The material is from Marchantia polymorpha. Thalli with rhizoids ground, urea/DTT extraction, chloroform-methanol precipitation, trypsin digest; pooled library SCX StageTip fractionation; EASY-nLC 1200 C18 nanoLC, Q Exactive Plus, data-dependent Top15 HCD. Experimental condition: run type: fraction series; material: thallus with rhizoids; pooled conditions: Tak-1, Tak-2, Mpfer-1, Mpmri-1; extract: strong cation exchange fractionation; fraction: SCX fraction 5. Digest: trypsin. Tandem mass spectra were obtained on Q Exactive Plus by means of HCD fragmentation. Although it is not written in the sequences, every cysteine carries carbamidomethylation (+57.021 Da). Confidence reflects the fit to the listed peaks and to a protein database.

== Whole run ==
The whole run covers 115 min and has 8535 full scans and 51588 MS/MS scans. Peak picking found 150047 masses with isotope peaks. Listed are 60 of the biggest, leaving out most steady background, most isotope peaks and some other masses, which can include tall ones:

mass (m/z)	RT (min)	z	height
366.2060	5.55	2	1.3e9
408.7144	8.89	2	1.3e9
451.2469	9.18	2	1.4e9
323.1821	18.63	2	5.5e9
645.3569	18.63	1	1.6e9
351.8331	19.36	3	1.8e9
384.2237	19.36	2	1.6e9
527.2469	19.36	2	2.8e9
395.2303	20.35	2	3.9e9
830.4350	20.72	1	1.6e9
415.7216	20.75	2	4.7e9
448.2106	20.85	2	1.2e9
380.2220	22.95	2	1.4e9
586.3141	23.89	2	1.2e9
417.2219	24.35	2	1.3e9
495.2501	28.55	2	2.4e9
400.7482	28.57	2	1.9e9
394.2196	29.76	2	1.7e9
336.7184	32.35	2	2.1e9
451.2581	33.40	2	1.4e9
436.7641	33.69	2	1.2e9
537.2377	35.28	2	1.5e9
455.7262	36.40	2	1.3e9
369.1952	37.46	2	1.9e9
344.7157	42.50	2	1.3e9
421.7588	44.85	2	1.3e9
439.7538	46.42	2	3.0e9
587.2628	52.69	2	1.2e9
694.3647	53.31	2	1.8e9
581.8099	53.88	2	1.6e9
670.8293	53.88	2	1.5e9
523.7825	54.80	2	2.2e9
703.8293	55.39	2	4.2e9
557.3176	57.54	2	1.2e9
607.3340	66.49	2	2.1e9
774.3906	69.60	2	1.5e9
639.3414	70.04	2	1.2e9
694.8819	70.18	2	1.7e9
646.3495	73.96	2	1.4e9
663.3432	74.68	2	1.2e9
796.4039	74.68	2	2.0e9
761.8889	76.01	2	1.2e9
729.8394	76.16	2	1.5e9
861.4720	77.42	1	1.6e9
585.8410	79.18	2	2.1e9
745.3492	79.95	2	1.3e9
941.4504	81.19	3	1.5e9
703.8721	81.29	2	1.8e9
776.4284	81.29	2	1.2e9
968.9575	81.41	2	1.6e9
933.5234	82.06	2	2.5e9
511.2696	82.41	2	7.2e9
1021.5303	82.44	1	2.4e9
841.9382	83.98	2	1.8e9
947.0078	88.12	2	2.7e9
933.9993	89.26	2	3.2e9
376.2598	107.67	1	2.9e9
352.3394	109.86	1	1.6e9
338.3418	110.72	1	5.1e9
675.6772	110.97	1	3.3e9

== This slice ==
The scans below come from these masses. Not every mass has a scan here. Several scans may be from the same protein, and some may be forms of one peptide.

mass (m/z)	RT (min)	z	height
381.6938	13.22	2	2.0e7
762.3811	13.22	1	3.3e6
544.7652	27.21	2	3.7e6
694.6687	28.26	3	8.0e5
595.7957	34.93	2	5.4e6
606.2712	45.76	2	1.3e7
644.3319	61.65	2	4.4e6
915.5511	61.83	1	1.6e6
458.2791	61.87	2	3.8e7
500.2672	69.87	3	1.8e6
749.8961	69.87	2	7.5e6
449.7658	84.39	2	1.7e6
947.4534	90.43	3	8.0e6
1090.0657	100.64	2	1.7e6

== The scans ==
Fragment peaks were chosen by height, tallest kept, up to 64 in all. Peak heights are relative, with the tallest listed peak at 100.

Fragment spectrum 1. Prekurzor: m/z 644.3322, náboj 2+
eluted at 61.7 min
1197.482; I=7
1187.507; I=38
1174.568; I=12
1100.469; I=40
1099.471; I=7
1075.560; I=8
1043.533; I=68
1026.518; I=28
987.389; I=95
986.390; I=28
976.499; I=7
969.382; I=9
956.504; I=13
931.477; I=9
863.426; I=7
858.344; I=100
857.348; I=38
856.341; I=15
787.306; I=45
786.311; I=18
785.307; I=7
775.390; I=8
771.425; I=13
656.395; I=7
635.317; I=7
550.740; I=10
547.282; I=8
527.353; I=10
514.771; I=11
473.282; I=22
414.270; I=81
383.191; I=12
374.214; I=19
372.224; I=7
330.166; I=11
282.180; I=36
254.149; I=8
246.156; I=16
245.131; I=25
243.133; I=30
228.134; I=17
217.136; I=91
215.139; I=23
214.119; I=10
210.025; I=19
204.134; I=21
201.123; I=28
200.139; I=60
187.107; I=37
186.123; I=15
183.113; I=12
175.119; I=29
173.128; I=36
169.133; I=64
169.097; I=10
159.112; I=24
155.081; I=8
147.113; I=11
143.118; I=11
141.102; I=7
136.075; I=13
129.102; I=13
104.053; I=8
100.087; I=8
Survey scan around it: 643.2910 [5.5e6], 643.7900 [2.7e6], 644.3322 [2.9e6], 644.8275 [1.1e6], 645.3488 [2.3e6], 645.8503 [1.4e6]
Annotation: {"y1 +K": 147.113, "y2 +G": 204.134, "y4 +PL": 414.270, "y5 +L": 527.353, "y6 +E": 656.395, "y7 +D": 771.425, "y9 +GQ": 956.504, "y10 +S": 1043.533, "y11 +M": 1174.568, "b2 +IM": 245.131, "y1-H2O": 129.102, "y2-H2O": 186.123, "y2-NH3": 187.107, "a2": 217.136, "imm. M": 104.053}
Matches:
1) IMSGQDELPLGK | 99%
Source protein: Uncharacterized protein (AXG93_592s1080, A0A176VDK5)

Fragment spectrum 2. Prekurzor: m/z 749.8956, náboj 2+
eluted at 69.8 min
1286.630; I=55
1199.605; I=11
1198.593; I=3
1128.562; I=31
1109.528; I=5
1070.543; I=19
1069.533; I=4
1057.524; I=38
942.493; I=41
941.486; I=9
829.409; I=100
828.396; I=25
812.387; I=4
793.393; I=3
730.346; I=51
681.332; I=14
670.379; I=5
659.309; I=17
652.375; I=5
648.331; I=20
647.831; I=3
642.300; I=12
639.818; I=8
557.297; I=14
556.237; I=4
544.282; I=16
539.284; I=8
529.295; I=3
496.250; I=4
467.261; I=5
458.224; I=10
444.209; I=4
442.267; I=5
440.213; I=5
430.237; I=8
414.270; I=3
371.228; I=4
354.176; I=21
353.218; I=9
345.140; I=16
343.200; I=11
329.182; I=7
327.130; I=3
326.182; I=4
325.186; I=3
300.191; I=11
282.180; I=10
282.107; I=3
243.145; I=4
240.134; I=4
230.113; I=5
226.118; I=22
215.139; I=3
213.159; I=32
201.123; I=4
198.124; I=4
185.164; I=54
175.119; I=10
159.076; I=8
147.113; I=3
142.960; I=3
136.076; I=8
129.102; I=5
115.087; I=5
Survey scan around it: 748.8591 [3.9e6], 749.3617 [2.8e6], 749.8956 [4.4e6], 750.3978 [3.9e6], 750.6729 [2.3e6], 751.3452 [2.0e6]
Annotation: {"y1 +R": 175.119, "y4 +SPA": 430.237, "y5 +N": 544.282, "y6 +D": 659.309, "y7 +A": 730.346, "y8 +V": 829.409, "y9 +I": 942.493, "y10 +D": 1057.524, "y11 +A": 1128.562, "y12 +A": 1199.605, "y13 +S": 1286.630, "b2 +IV": 213.159, "b3 +S": 300.191, "b4 +A": 371.228, "b5 +A": 442.267, "b6 +D": 557.297, "b7 +I": 670.379, "y3-NH3": 326.182, "y8-NH3": 812.387, "b3-H2O": 282.180, "b4-H2O": 353.218, "b6-H2O": 539.284, "a2": 185.164, "a5": 414.270, "a6": 529.295, "int SA": 159.076, "int SAA": 230.113, "int VSAA": 329.182, "int SAAD": 345.140}
Matches:
1) IVSAADIVADNSPAR | 99%
Source protein: Uncharacterized protein (AXG93_592s1080, A0A176VDK5)

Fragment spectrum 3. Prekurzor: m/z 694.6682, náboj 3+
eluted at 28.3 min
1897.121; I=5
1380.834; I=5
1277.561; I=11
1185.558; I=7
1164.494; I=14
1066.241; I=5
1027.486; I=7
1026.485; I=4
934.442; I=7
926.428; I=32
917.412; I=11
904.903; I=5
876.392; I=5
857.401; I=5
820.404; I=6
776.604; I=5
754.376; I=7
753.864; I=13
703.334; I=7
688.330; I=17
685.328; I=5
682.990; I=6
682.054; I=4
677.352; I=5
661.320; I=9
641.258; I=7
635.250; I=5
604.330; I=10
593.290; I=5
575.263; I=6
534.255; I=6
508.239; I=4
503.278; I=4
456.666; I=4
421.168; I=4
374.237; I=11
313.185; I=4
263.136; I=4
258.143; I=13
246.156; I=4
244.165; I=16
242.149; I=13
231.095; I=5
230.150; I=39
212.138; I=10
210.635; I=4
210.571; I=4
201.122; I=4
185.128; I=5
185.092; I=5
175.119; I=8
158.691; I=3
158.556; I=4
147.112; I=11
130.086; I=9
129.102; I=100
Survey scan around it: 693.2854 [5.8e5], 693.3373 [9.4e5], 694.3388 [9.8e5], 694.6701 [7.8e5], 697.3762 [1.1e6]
Annotation: {"y1 +K": 147.112, "y4 +GGL": 374.237, "y5 +E": 503.278, "y6 +T": 604.330, "y8 +SE": 820.404, "y9 +N": 934.442, "y11 +DD": 1164.494, "y12 +I": 1277.561, "y13²⁺ +K": 703.334, "y14²⁺ +T": 753.864, "y17²⁺ +TED": 926.428, "b2 +TK": 230.150, "b5 +TED": 575.263, "y1-H2O": 129.102, "y1-NH3": 130.086, "y9-NH3": 917.412, "b2-H2O": 212.138, "b3-H2O": 313.185, "b9-NH3²⁺": 508.239, "precursor-H2O³⁺": 688.330, "int TE": 231.095}
Matches:
1) TKTEDTKIDDNSETEGGLK isolated at M+1 | 99%
Source protein: Uncharacterized protein (AXG93_592s1080, A0A176VDK5)

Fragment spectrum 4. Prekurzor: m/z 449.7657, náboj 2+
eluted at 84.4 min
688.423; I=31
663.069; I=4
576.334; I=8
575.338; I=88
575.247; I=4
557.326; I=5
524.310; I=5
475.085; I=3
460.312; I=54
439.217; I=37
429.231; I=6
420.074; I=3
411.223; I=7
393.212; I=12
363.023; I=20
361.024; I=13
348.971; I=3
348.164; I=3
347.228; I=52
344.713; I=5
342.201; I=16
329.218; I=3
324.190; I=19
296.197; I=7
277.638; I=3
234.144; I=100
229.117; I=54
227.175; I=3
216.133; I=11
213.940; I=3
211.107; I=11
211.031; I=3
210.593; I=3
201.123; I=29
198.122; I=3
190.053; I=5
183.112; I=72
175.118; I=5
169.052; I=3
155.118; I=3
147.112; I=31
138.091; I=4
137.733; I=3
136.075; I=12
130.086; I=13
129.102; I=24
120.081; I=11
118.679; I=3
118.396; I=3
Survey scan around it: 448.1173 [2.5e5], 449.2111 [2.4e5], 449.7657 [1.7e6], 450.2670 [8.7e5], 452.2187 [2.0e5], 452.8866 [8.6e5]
Annotation: {"y1 +K": 147.112, "y2 +S": 234.144, "y3 +I": 347.228, "y4 +I": 460.312, "y5 +D": 575.338, "y6 +L": 688.423, "y6²⁺": 344.713, "b2 +[-17.0265]-QV": 211.107, "b3 +L": 324.190, "b4 +D": 439.217, "y1-H2O": 129.102, "y1-NH3": 130.086, "y2-H2O": 216.133, "y3-H2O": 329.218, "y5-H2O": 557.326, "a2": 183.112, "a3": 296.197, "a4": 411.223, "int IS": 201.123, "int II": 227.175, "int LD": 229.117, "int LDI": 342.201, "int DIIS": 429.231}
Matches:
1) [-17.0265]-QVLDIISK | 99%
Source protein: phosphoribosylformylglycinamidine cyclo-ligase (AXG93_4875s1340, A0A176WNI2)

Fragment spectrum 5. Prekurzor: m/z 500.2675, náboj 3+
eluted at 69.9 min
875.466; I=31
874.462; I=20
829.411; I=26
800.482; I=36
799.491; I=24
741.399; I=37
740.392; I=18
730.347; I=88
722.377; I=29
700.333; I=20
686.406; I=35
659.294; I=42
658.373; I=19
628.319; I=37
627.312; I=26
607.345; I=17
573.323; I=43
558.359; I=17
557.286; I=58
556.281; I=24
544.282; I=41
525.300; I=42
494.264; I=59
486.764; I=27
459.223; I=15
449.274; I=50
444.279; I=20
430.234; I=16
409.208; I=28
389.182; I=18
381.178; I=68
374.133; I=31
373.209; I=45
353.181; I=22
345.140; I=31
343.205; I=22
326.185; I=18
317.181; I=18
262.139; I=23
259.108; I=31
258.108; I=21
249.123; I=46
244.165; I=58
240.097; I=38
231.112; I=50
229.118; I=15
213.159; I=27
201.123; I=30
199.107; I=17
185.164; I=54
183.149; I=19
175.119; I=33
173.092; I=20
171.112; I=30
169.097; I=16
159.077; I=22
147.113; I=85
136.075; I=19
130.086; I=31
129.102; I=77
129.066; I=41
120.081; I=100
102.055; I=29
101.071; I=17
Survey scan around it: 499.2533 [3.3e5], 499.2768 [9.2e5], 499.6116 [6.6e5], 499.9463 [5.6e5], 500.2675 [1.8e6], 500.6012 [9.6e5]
The same neutral mass as scan 2, at another charge and at about the same time. Recurring here: that scan's b2, b6, y1, y4, y5, y7 and y8.
Annotation: {"y1 +R": 175.119, "y3 +PA": 343.205, "y4 +S": 430.234, "y5 +N": 544.282, "y7 +AD": 730.347, "y8 +V": 829.411, "b2 +IV": 213.159, "b6": 557.286, "y3-NH3": 326.185, "y11-NH3²⁺": 556.281, "a2": 185.164, "precursor-H2O³⁺": 494.264, "int AAD": 258.108, "int SAAD": 345.140}
Matches:
1) IVSAADIVADNSPAR | 99%
Source protein: Uncharacterized protein (AXG93_592s1080, A0A176VDK5)
Likely co-fragmented peptide: EALLESLPK/2 at m/z 500.29, with y1 147.113, y2 244.165, y4 444.279, y5 573.323, y6 686.406, y7 799.491

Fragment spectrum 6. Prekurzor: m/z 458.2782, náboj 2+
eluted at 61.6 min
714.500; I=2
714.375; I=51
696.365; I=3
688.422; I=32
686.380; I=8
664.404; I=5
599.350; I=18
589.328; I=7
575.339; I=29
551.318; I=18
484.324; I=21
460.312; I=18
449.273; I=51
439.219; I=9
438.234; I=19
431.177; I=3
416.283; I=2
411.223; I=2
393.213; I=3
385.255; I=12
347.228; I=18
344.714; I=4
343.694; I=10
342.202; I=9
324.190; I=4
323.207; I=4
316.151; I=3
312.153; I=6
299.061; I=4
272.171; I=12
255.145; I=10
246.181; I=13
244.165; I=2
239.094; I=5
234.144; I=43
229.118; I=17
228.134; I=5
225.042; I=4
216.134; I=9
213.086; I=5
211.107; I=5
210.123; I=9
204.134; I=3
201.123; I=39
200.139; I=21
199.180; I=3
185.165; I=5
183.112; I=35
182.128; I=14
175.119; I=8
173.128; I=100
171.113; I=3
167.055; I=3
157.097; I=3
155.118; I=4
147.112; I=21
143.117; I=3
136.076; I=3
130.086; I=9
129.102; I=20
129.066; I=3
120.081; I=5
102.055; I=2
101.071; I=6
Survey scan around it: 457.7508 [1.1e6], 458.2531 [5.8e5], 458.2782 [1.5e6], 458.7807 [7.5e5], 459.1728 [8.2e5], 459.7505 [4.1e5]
Against scan 4, the neutral mass is about 17.03 Da heavier. Recurring here: scan 4's y1, y2, y3, y4, y5, y6 and y6²⁺. Moved by the same mass: that scan's b2 to 228.134.
Annotation: {"y1 +K": 147.112, "y2 +S": 234.144, "y3 +I": 347.228, "y4 +I": 460.312, "y5 +D": 575.339, "y6 +L": 688.422, "y6²⁺": 344.714, "b2 +QV": 228.134, "y1-H2O": 129.102, "y1-NH3": 130.086, "y2-H2O": 216.134, "b2-H2O": 210.123, "b2-NH3": 211.107, "b3-H2O": 323.207, "b3-NH3": 324.190, "b4-H2O": 438.234, "b4-NH3": 439.219, "b5-H2O": 551.318, "b6-H2O": 664.404, "a1": 101.071, "a2": 200.139, "precursor-H2O²⁺": 449.273, "int LD": 229.118, "int LDI": 342.202}
Matches:
1) QVLDIISK | 99%
Source protein: phosphoribosylformylglycinamidine cyclo-ligase (AXG93_4875s1340, A0A176WNI2)
Likely co-fragmented peptide: SLDDVLPR/2 at m/z 457.75, with y1 175.119, b2 201.123, y2 272.171, b3 316.151, y3 385.255, b4 431.177, y4 484.324, y5 599.350, y6 714.375

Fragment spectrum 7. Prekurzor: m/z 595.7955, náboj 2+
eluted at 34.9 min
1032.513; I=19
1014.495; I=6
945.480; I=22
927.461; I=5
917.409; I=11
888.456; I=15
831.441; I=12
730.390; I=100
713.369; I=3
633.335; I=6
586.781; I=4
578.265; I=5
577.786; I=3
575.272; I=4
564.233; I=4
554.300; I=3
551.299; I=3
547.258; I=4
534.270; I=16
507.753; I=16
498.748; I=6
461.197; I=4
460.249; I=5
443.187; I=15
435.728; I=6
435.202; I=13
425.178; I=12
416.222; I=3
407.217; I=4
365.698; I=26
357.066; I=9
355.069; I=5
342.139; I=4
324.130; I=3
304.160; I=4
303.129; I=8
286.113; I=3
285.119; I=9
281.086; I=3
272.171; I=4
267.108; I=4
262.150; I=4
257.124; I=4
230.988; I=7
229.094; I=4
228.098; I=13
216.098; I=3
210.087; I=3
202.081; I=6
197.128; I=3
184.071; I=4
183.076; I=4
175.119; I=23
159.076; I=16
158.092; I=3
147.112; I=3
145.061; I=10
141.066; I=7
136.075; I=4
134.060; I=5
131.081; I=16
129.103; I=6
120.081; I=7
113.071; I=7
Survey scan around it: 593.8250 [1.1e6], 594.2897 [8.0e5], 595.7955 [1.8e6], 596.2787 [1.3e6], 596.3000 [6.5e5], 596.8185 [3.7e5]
Annotation: {"y1 +R": 175.119, "y2 +E": 304.160, "y3 +M": 435.202, "y4 +V": 534.270, "y5 +V": 633.335, "y6 +P": 730.390, "y6²⁺": 365.698, "y7 +T": 831.441, "y7²⁺": 416.222, "y8 +G": 888.456, "y9 +G": 945.480, "y10 +S": 1032.513, "b2 +GT": 159.076, "b4 +SG": 303.129, "b6 +GT": 461.197, "y1-NH3": 158.092, "y6-NH3": 713.369, "y7-H2O²⁺": 407.217, "y8-H2O²⁺": 435.728, "y9-H2O": 927.461, "y10-H2O": 1014.495, "y10-H2O²⁺": 507.753, "b2-H2O": 141.066, "b3-H2O": 228.098, "b4-H2O": 285.119, "b5-H2O": 342.139, "b6-H2O": 443.187, "a2": 131.081, "int SG": 145.061, "int SGG-H2O": 184.071, "int PV": 197.128, "int SGG": 202.081, "int GGT": 216.098}
Matches:
1) GTSGGTPVVMER | 99%
Source protein: Uncharacterized protein (AXG93_592s1080, A0A176VDK5)

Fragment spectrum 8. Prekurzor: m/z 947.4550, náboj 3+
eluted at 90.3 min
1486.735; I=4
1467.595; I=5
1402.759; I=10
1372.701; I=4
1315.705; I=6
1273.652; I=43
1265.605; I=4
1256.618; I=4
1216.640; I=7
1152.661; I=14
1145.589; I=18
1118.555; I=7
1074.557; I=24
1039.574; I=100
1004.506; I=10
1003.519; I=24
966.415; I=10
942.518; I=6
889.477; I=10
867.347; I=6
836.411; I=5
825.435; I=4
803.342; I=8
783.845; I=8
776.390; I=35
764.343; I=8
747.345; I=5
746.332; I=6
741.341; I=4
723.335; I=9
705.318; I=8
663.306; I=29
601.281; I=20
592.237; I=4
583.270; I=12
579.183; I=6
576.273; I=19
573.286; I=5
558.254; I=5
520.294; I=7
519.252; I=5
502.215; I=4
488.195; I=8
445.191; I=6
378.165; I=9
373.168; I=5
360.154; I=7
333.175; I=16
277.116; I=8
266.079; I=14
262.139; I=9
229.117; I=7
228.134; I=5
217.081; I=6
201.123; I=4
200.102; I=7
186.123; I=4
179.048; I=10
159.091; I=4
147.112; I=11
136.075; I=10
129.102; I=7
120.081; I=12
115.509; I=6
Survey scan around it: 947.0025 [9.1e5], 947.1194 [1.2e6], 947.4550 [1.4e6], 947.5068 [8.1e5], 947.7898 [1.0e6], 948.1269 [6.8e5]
Annotation: no ion series assigned
Matches: no confident match
Seems to contain ions of: FETLSYLPPLSQDALAK/2 at m/z 947.00, with y1 147.112, b2 277.116, b3 378.165, b6 741.341, y10 1039.574, y11 1152.661, y13 1402.759

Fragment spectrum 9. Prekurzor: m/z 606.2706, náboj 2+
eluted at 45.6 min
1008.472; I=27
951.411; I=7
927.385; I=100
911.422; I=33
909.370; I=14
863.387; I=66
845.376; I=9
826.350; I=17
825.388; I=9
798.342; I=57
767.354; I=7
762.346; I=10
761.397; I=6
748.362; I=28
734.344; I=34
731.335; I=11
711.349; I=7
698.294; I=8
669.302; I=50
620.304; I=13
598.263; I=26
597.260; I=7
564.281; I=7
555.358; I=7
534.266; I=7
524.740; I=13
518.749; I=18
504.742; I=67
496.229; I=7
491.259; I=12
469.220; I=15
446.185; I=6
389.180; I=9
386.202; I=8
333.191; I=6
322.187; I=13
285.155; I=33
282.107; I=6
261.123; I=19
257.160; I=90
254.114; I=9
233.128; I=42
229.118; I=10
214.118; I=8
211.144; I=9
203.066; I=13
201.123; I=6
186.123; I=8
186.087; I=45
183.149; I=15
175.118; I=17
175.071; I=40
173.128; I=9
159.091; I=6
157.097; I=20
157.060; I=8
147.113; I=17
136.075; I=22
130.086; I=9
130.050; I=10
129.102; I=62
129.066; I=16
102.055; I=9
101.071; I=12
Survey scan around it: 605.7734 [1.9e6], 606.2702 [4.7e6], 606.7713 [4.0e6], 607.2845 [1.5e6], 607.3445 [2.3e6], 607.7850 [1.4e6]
Annotation: {"y1 +R": 175.118, "y2 +F": 322.187, "y3 +M[+15.9949]": 469.220, "y4 +E": 598.263, "y5 +A": 669.302, "y6 +E": 798.342, "y7 +E": 927.385, "b2 +AG": 129.066, "b3 +G": 186.087, "b4 +V": 285.155, "y4-CH4SO": 534.266, "y6-CH4SO": 734.344, "y7-CH4SO": 863.387, "y7-H2O": 909.370, "b9-CH4SO": 826.350, "a2": 101.071, "a4": 257.160, "precursor-H2O²⁺": 597.260, "int GGV": 214.118, "imm. E": 102.055}
Matches:
1) AGGVEEAEM[+15.9949]FR | 99%
Source protein: phosphoribosylformylglycinamidine cyclo-ligase (AXG93_4875s1340, A0A176WNI2)

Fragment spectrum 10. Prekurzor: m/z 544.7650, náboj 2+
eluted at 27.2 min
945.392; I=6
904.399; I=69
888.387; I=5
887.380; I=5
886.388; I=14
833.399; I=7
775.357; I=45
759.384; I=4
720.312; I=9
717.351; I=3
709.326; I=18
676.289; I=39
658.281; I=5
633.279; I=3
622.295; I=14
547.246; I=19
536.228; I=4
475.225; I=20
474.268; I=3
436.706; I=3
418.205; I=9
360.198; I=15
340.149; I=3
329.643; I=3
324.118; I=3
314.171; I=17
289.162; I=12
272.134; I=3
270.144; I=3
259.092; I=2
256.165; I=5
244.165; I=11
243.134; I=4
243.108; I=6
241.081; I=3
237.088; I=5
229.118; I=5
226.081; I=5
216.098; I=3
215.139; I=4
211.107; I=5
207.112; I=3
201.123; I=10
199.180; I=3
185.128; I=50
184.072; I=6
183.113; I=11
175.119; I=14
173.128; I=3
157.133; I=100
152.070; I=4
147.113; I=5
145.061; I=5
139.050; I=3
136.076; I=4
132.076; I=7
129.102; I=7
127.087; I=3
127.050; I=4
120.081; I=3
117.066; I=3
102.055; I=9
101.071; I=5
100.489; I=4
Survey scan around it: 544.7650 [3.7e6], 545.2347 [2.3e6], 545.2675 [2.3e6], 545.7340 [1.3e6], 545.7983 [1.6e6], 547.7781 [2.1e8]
Annotation: {"y1 +R": 175.119, "y2 +N": 289.162, "y3 +E": 418.205, "y4 +E": 547.246, "y5 +E": 676.289, "y6 +V": 775.357, "y7 +E": 904.399, "b2 +AI": 185.128, "b3 +E": 314.171, "y2-NH3": 272.134, "y5-H2O": 658.281, "y5-H2O²⁺": 329.643, "y7-H2O": 886.388, "y7-NH3": 887.380, "a2": 157.133, "int EV-CO": 201.123, "int EV-H2O": 211.107, "int IE-CO": 215.139, "int EV": 229.118, "int EE-H2O": 241.081, "int IE": 243.134, "int EE": 259.092, "imm. E": 102.055, "y7-NH3+i": 888.387}
Matches:
1) AIEVEEENR | 99%
Source protein: Uncharacterized protein (MARPO_0008s0059, A0A2R6XMF2)

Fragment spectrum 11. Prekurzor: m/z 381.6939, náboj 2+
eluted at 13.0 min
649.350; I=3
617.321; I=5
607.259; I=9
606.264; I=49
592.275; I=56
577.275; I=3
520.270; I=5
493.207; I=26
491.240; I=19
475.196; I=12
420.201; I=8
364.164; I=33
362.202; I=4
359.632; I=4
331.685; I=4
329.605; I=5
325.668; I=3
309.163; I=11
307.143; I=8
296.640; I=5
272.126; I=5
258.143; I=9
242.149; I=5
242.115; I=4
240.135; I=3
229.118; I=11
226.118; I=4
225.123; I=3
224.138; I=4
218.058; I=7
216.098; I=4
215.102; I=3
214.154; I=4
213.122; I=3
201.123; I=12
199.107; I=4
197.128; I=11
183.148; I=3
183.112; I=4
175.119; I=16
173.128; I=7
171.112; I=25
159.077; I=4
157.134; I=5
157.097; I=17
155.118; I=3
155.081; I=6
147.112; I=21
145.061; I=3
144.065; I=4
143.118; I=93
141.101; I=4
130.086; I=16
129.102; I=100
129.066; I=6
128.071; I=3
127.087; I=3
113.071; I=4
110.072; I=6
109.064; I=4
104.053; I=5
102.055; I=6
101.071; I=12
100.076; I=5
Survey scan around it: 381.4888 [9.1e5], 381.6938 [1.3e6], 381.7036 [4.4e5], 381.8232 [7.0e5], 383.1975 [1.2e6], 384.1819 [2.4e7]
Annotation: {"y1 +K": 147.112, "y2 +C": 307.143, "y3 +G": 364.164, "y4 +E": 493.207, "y5 +V": 592.275, "y5²⁺": 296.640, "b2 +GI": 171.112, "y1-H2O": 129.102, "y1-NH3": 130.086, "y4-H2O": 475.196, "a2": 143.118, "imm. E": 102.055}
Matches:
1) GIVEGCK | 90%
Source protein: phosphoribosylformylglycinamidine cyclo-ligase (AXG93_4875s1340, A0A176WNI2)

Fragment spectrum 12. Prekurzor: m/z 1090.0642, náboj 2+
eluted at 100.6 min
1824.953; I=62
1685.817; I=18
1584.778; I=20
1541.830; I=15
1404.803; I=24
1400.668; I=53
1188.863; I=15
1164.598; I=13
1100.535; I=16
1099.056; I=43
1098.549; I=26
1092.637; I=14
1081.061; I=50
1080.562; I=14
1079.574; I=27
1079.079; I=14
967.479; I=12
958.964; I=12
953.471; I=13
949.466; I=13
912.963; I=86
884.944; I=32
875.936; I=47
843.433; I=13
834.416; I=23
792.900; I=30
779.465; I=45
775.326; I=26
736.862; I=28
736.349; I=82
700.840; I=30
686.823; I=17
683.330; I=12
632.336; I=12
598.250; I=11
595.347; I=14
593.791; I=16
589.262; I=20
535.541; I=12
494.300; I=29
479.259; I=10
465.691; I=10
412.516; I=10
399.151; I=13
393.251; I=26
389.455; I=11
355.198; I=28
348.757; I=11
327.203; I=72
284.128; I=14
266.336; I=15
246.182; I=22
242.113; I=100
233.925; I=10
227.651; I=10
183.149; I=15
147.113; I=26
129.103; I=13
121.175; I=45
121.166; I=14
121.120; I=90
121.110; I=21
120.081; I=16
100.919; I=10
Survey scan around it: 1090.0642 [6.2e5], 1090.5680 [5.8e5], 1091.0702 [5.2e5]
Annotation: no ion series assigned
Matches: not identified

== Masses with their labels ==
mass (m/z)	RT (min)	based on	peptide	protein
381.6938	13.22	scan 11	GIVEGCK	phosphoribosylformylglycinamidine cyclo-ligase (A0A176WNI2)
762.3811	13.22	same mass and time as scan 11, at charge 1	GIVEGCK	phosphoribosylformylglycinamidine cyclo-ligase (A0A176WNI2)
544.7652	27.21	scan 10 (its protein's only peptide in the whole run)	AIEVEEENR	Uncharacterized protein (A0A2R6XMF2) (rests on one peptide)
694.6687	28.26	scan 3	TKTEDTKIDDNSETEGGLK isolated at M+1	Uncharacterized protein (A0A176VDK5)
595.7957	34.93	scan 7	GTSGGTPVVMER	Uncharacterized protein (A0A176VDK5)
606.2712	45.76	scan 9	AGGVEEAEM[+15.9949]FR	phosphoribosylformylglycinamidine cyclo-ligase (A0A176WNI2)
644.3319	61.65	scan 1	IMSGQDELPLGK	Uncharacterized protein (A0A176VDK5)
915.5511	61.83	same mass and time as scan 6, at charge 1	QVLDIISK	phosphoribosylformylglycinamidine cyclo-ligase (A0A176WNI2)
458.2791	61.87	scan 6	QVLDIISK	phosphoribosylformylglycinamidine cyclo-ligase (A0A176WNI2)
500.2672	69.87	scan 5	IVSAADIVADNSPAR	Uncharacterized protein (A0A176VDK5)
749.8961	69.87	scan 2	IVSAADIVADNSPAR	Uncharacterized protein (A0A176VDK5)
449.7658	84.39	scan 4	[-17.0265]-QVLDIISK	phosphoribosylformylglycinamidine cyclo-ligase (A0A176WNI2)
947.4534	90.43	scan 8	unknown	-
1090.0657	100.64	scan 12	unknown	-

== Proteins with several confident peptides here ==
- Scans 1, 2, 3, 5 and 7: 4 peptides of Uncharacterized protein (AXG93_592s1080, A0A176VDK5). These scans cover residues 202-220, 239-250, 275-286 and 795-809 of its 878 residues.
- Scans 4, 6, 9 and 11: 3 peptides of phosphoribosylformylglycinamidine cyclo-ligase (AXG93_4875s1340, A0A176WNI2). These scans cover residues 187-193, 296-303 and 350-360 of its 403 residues.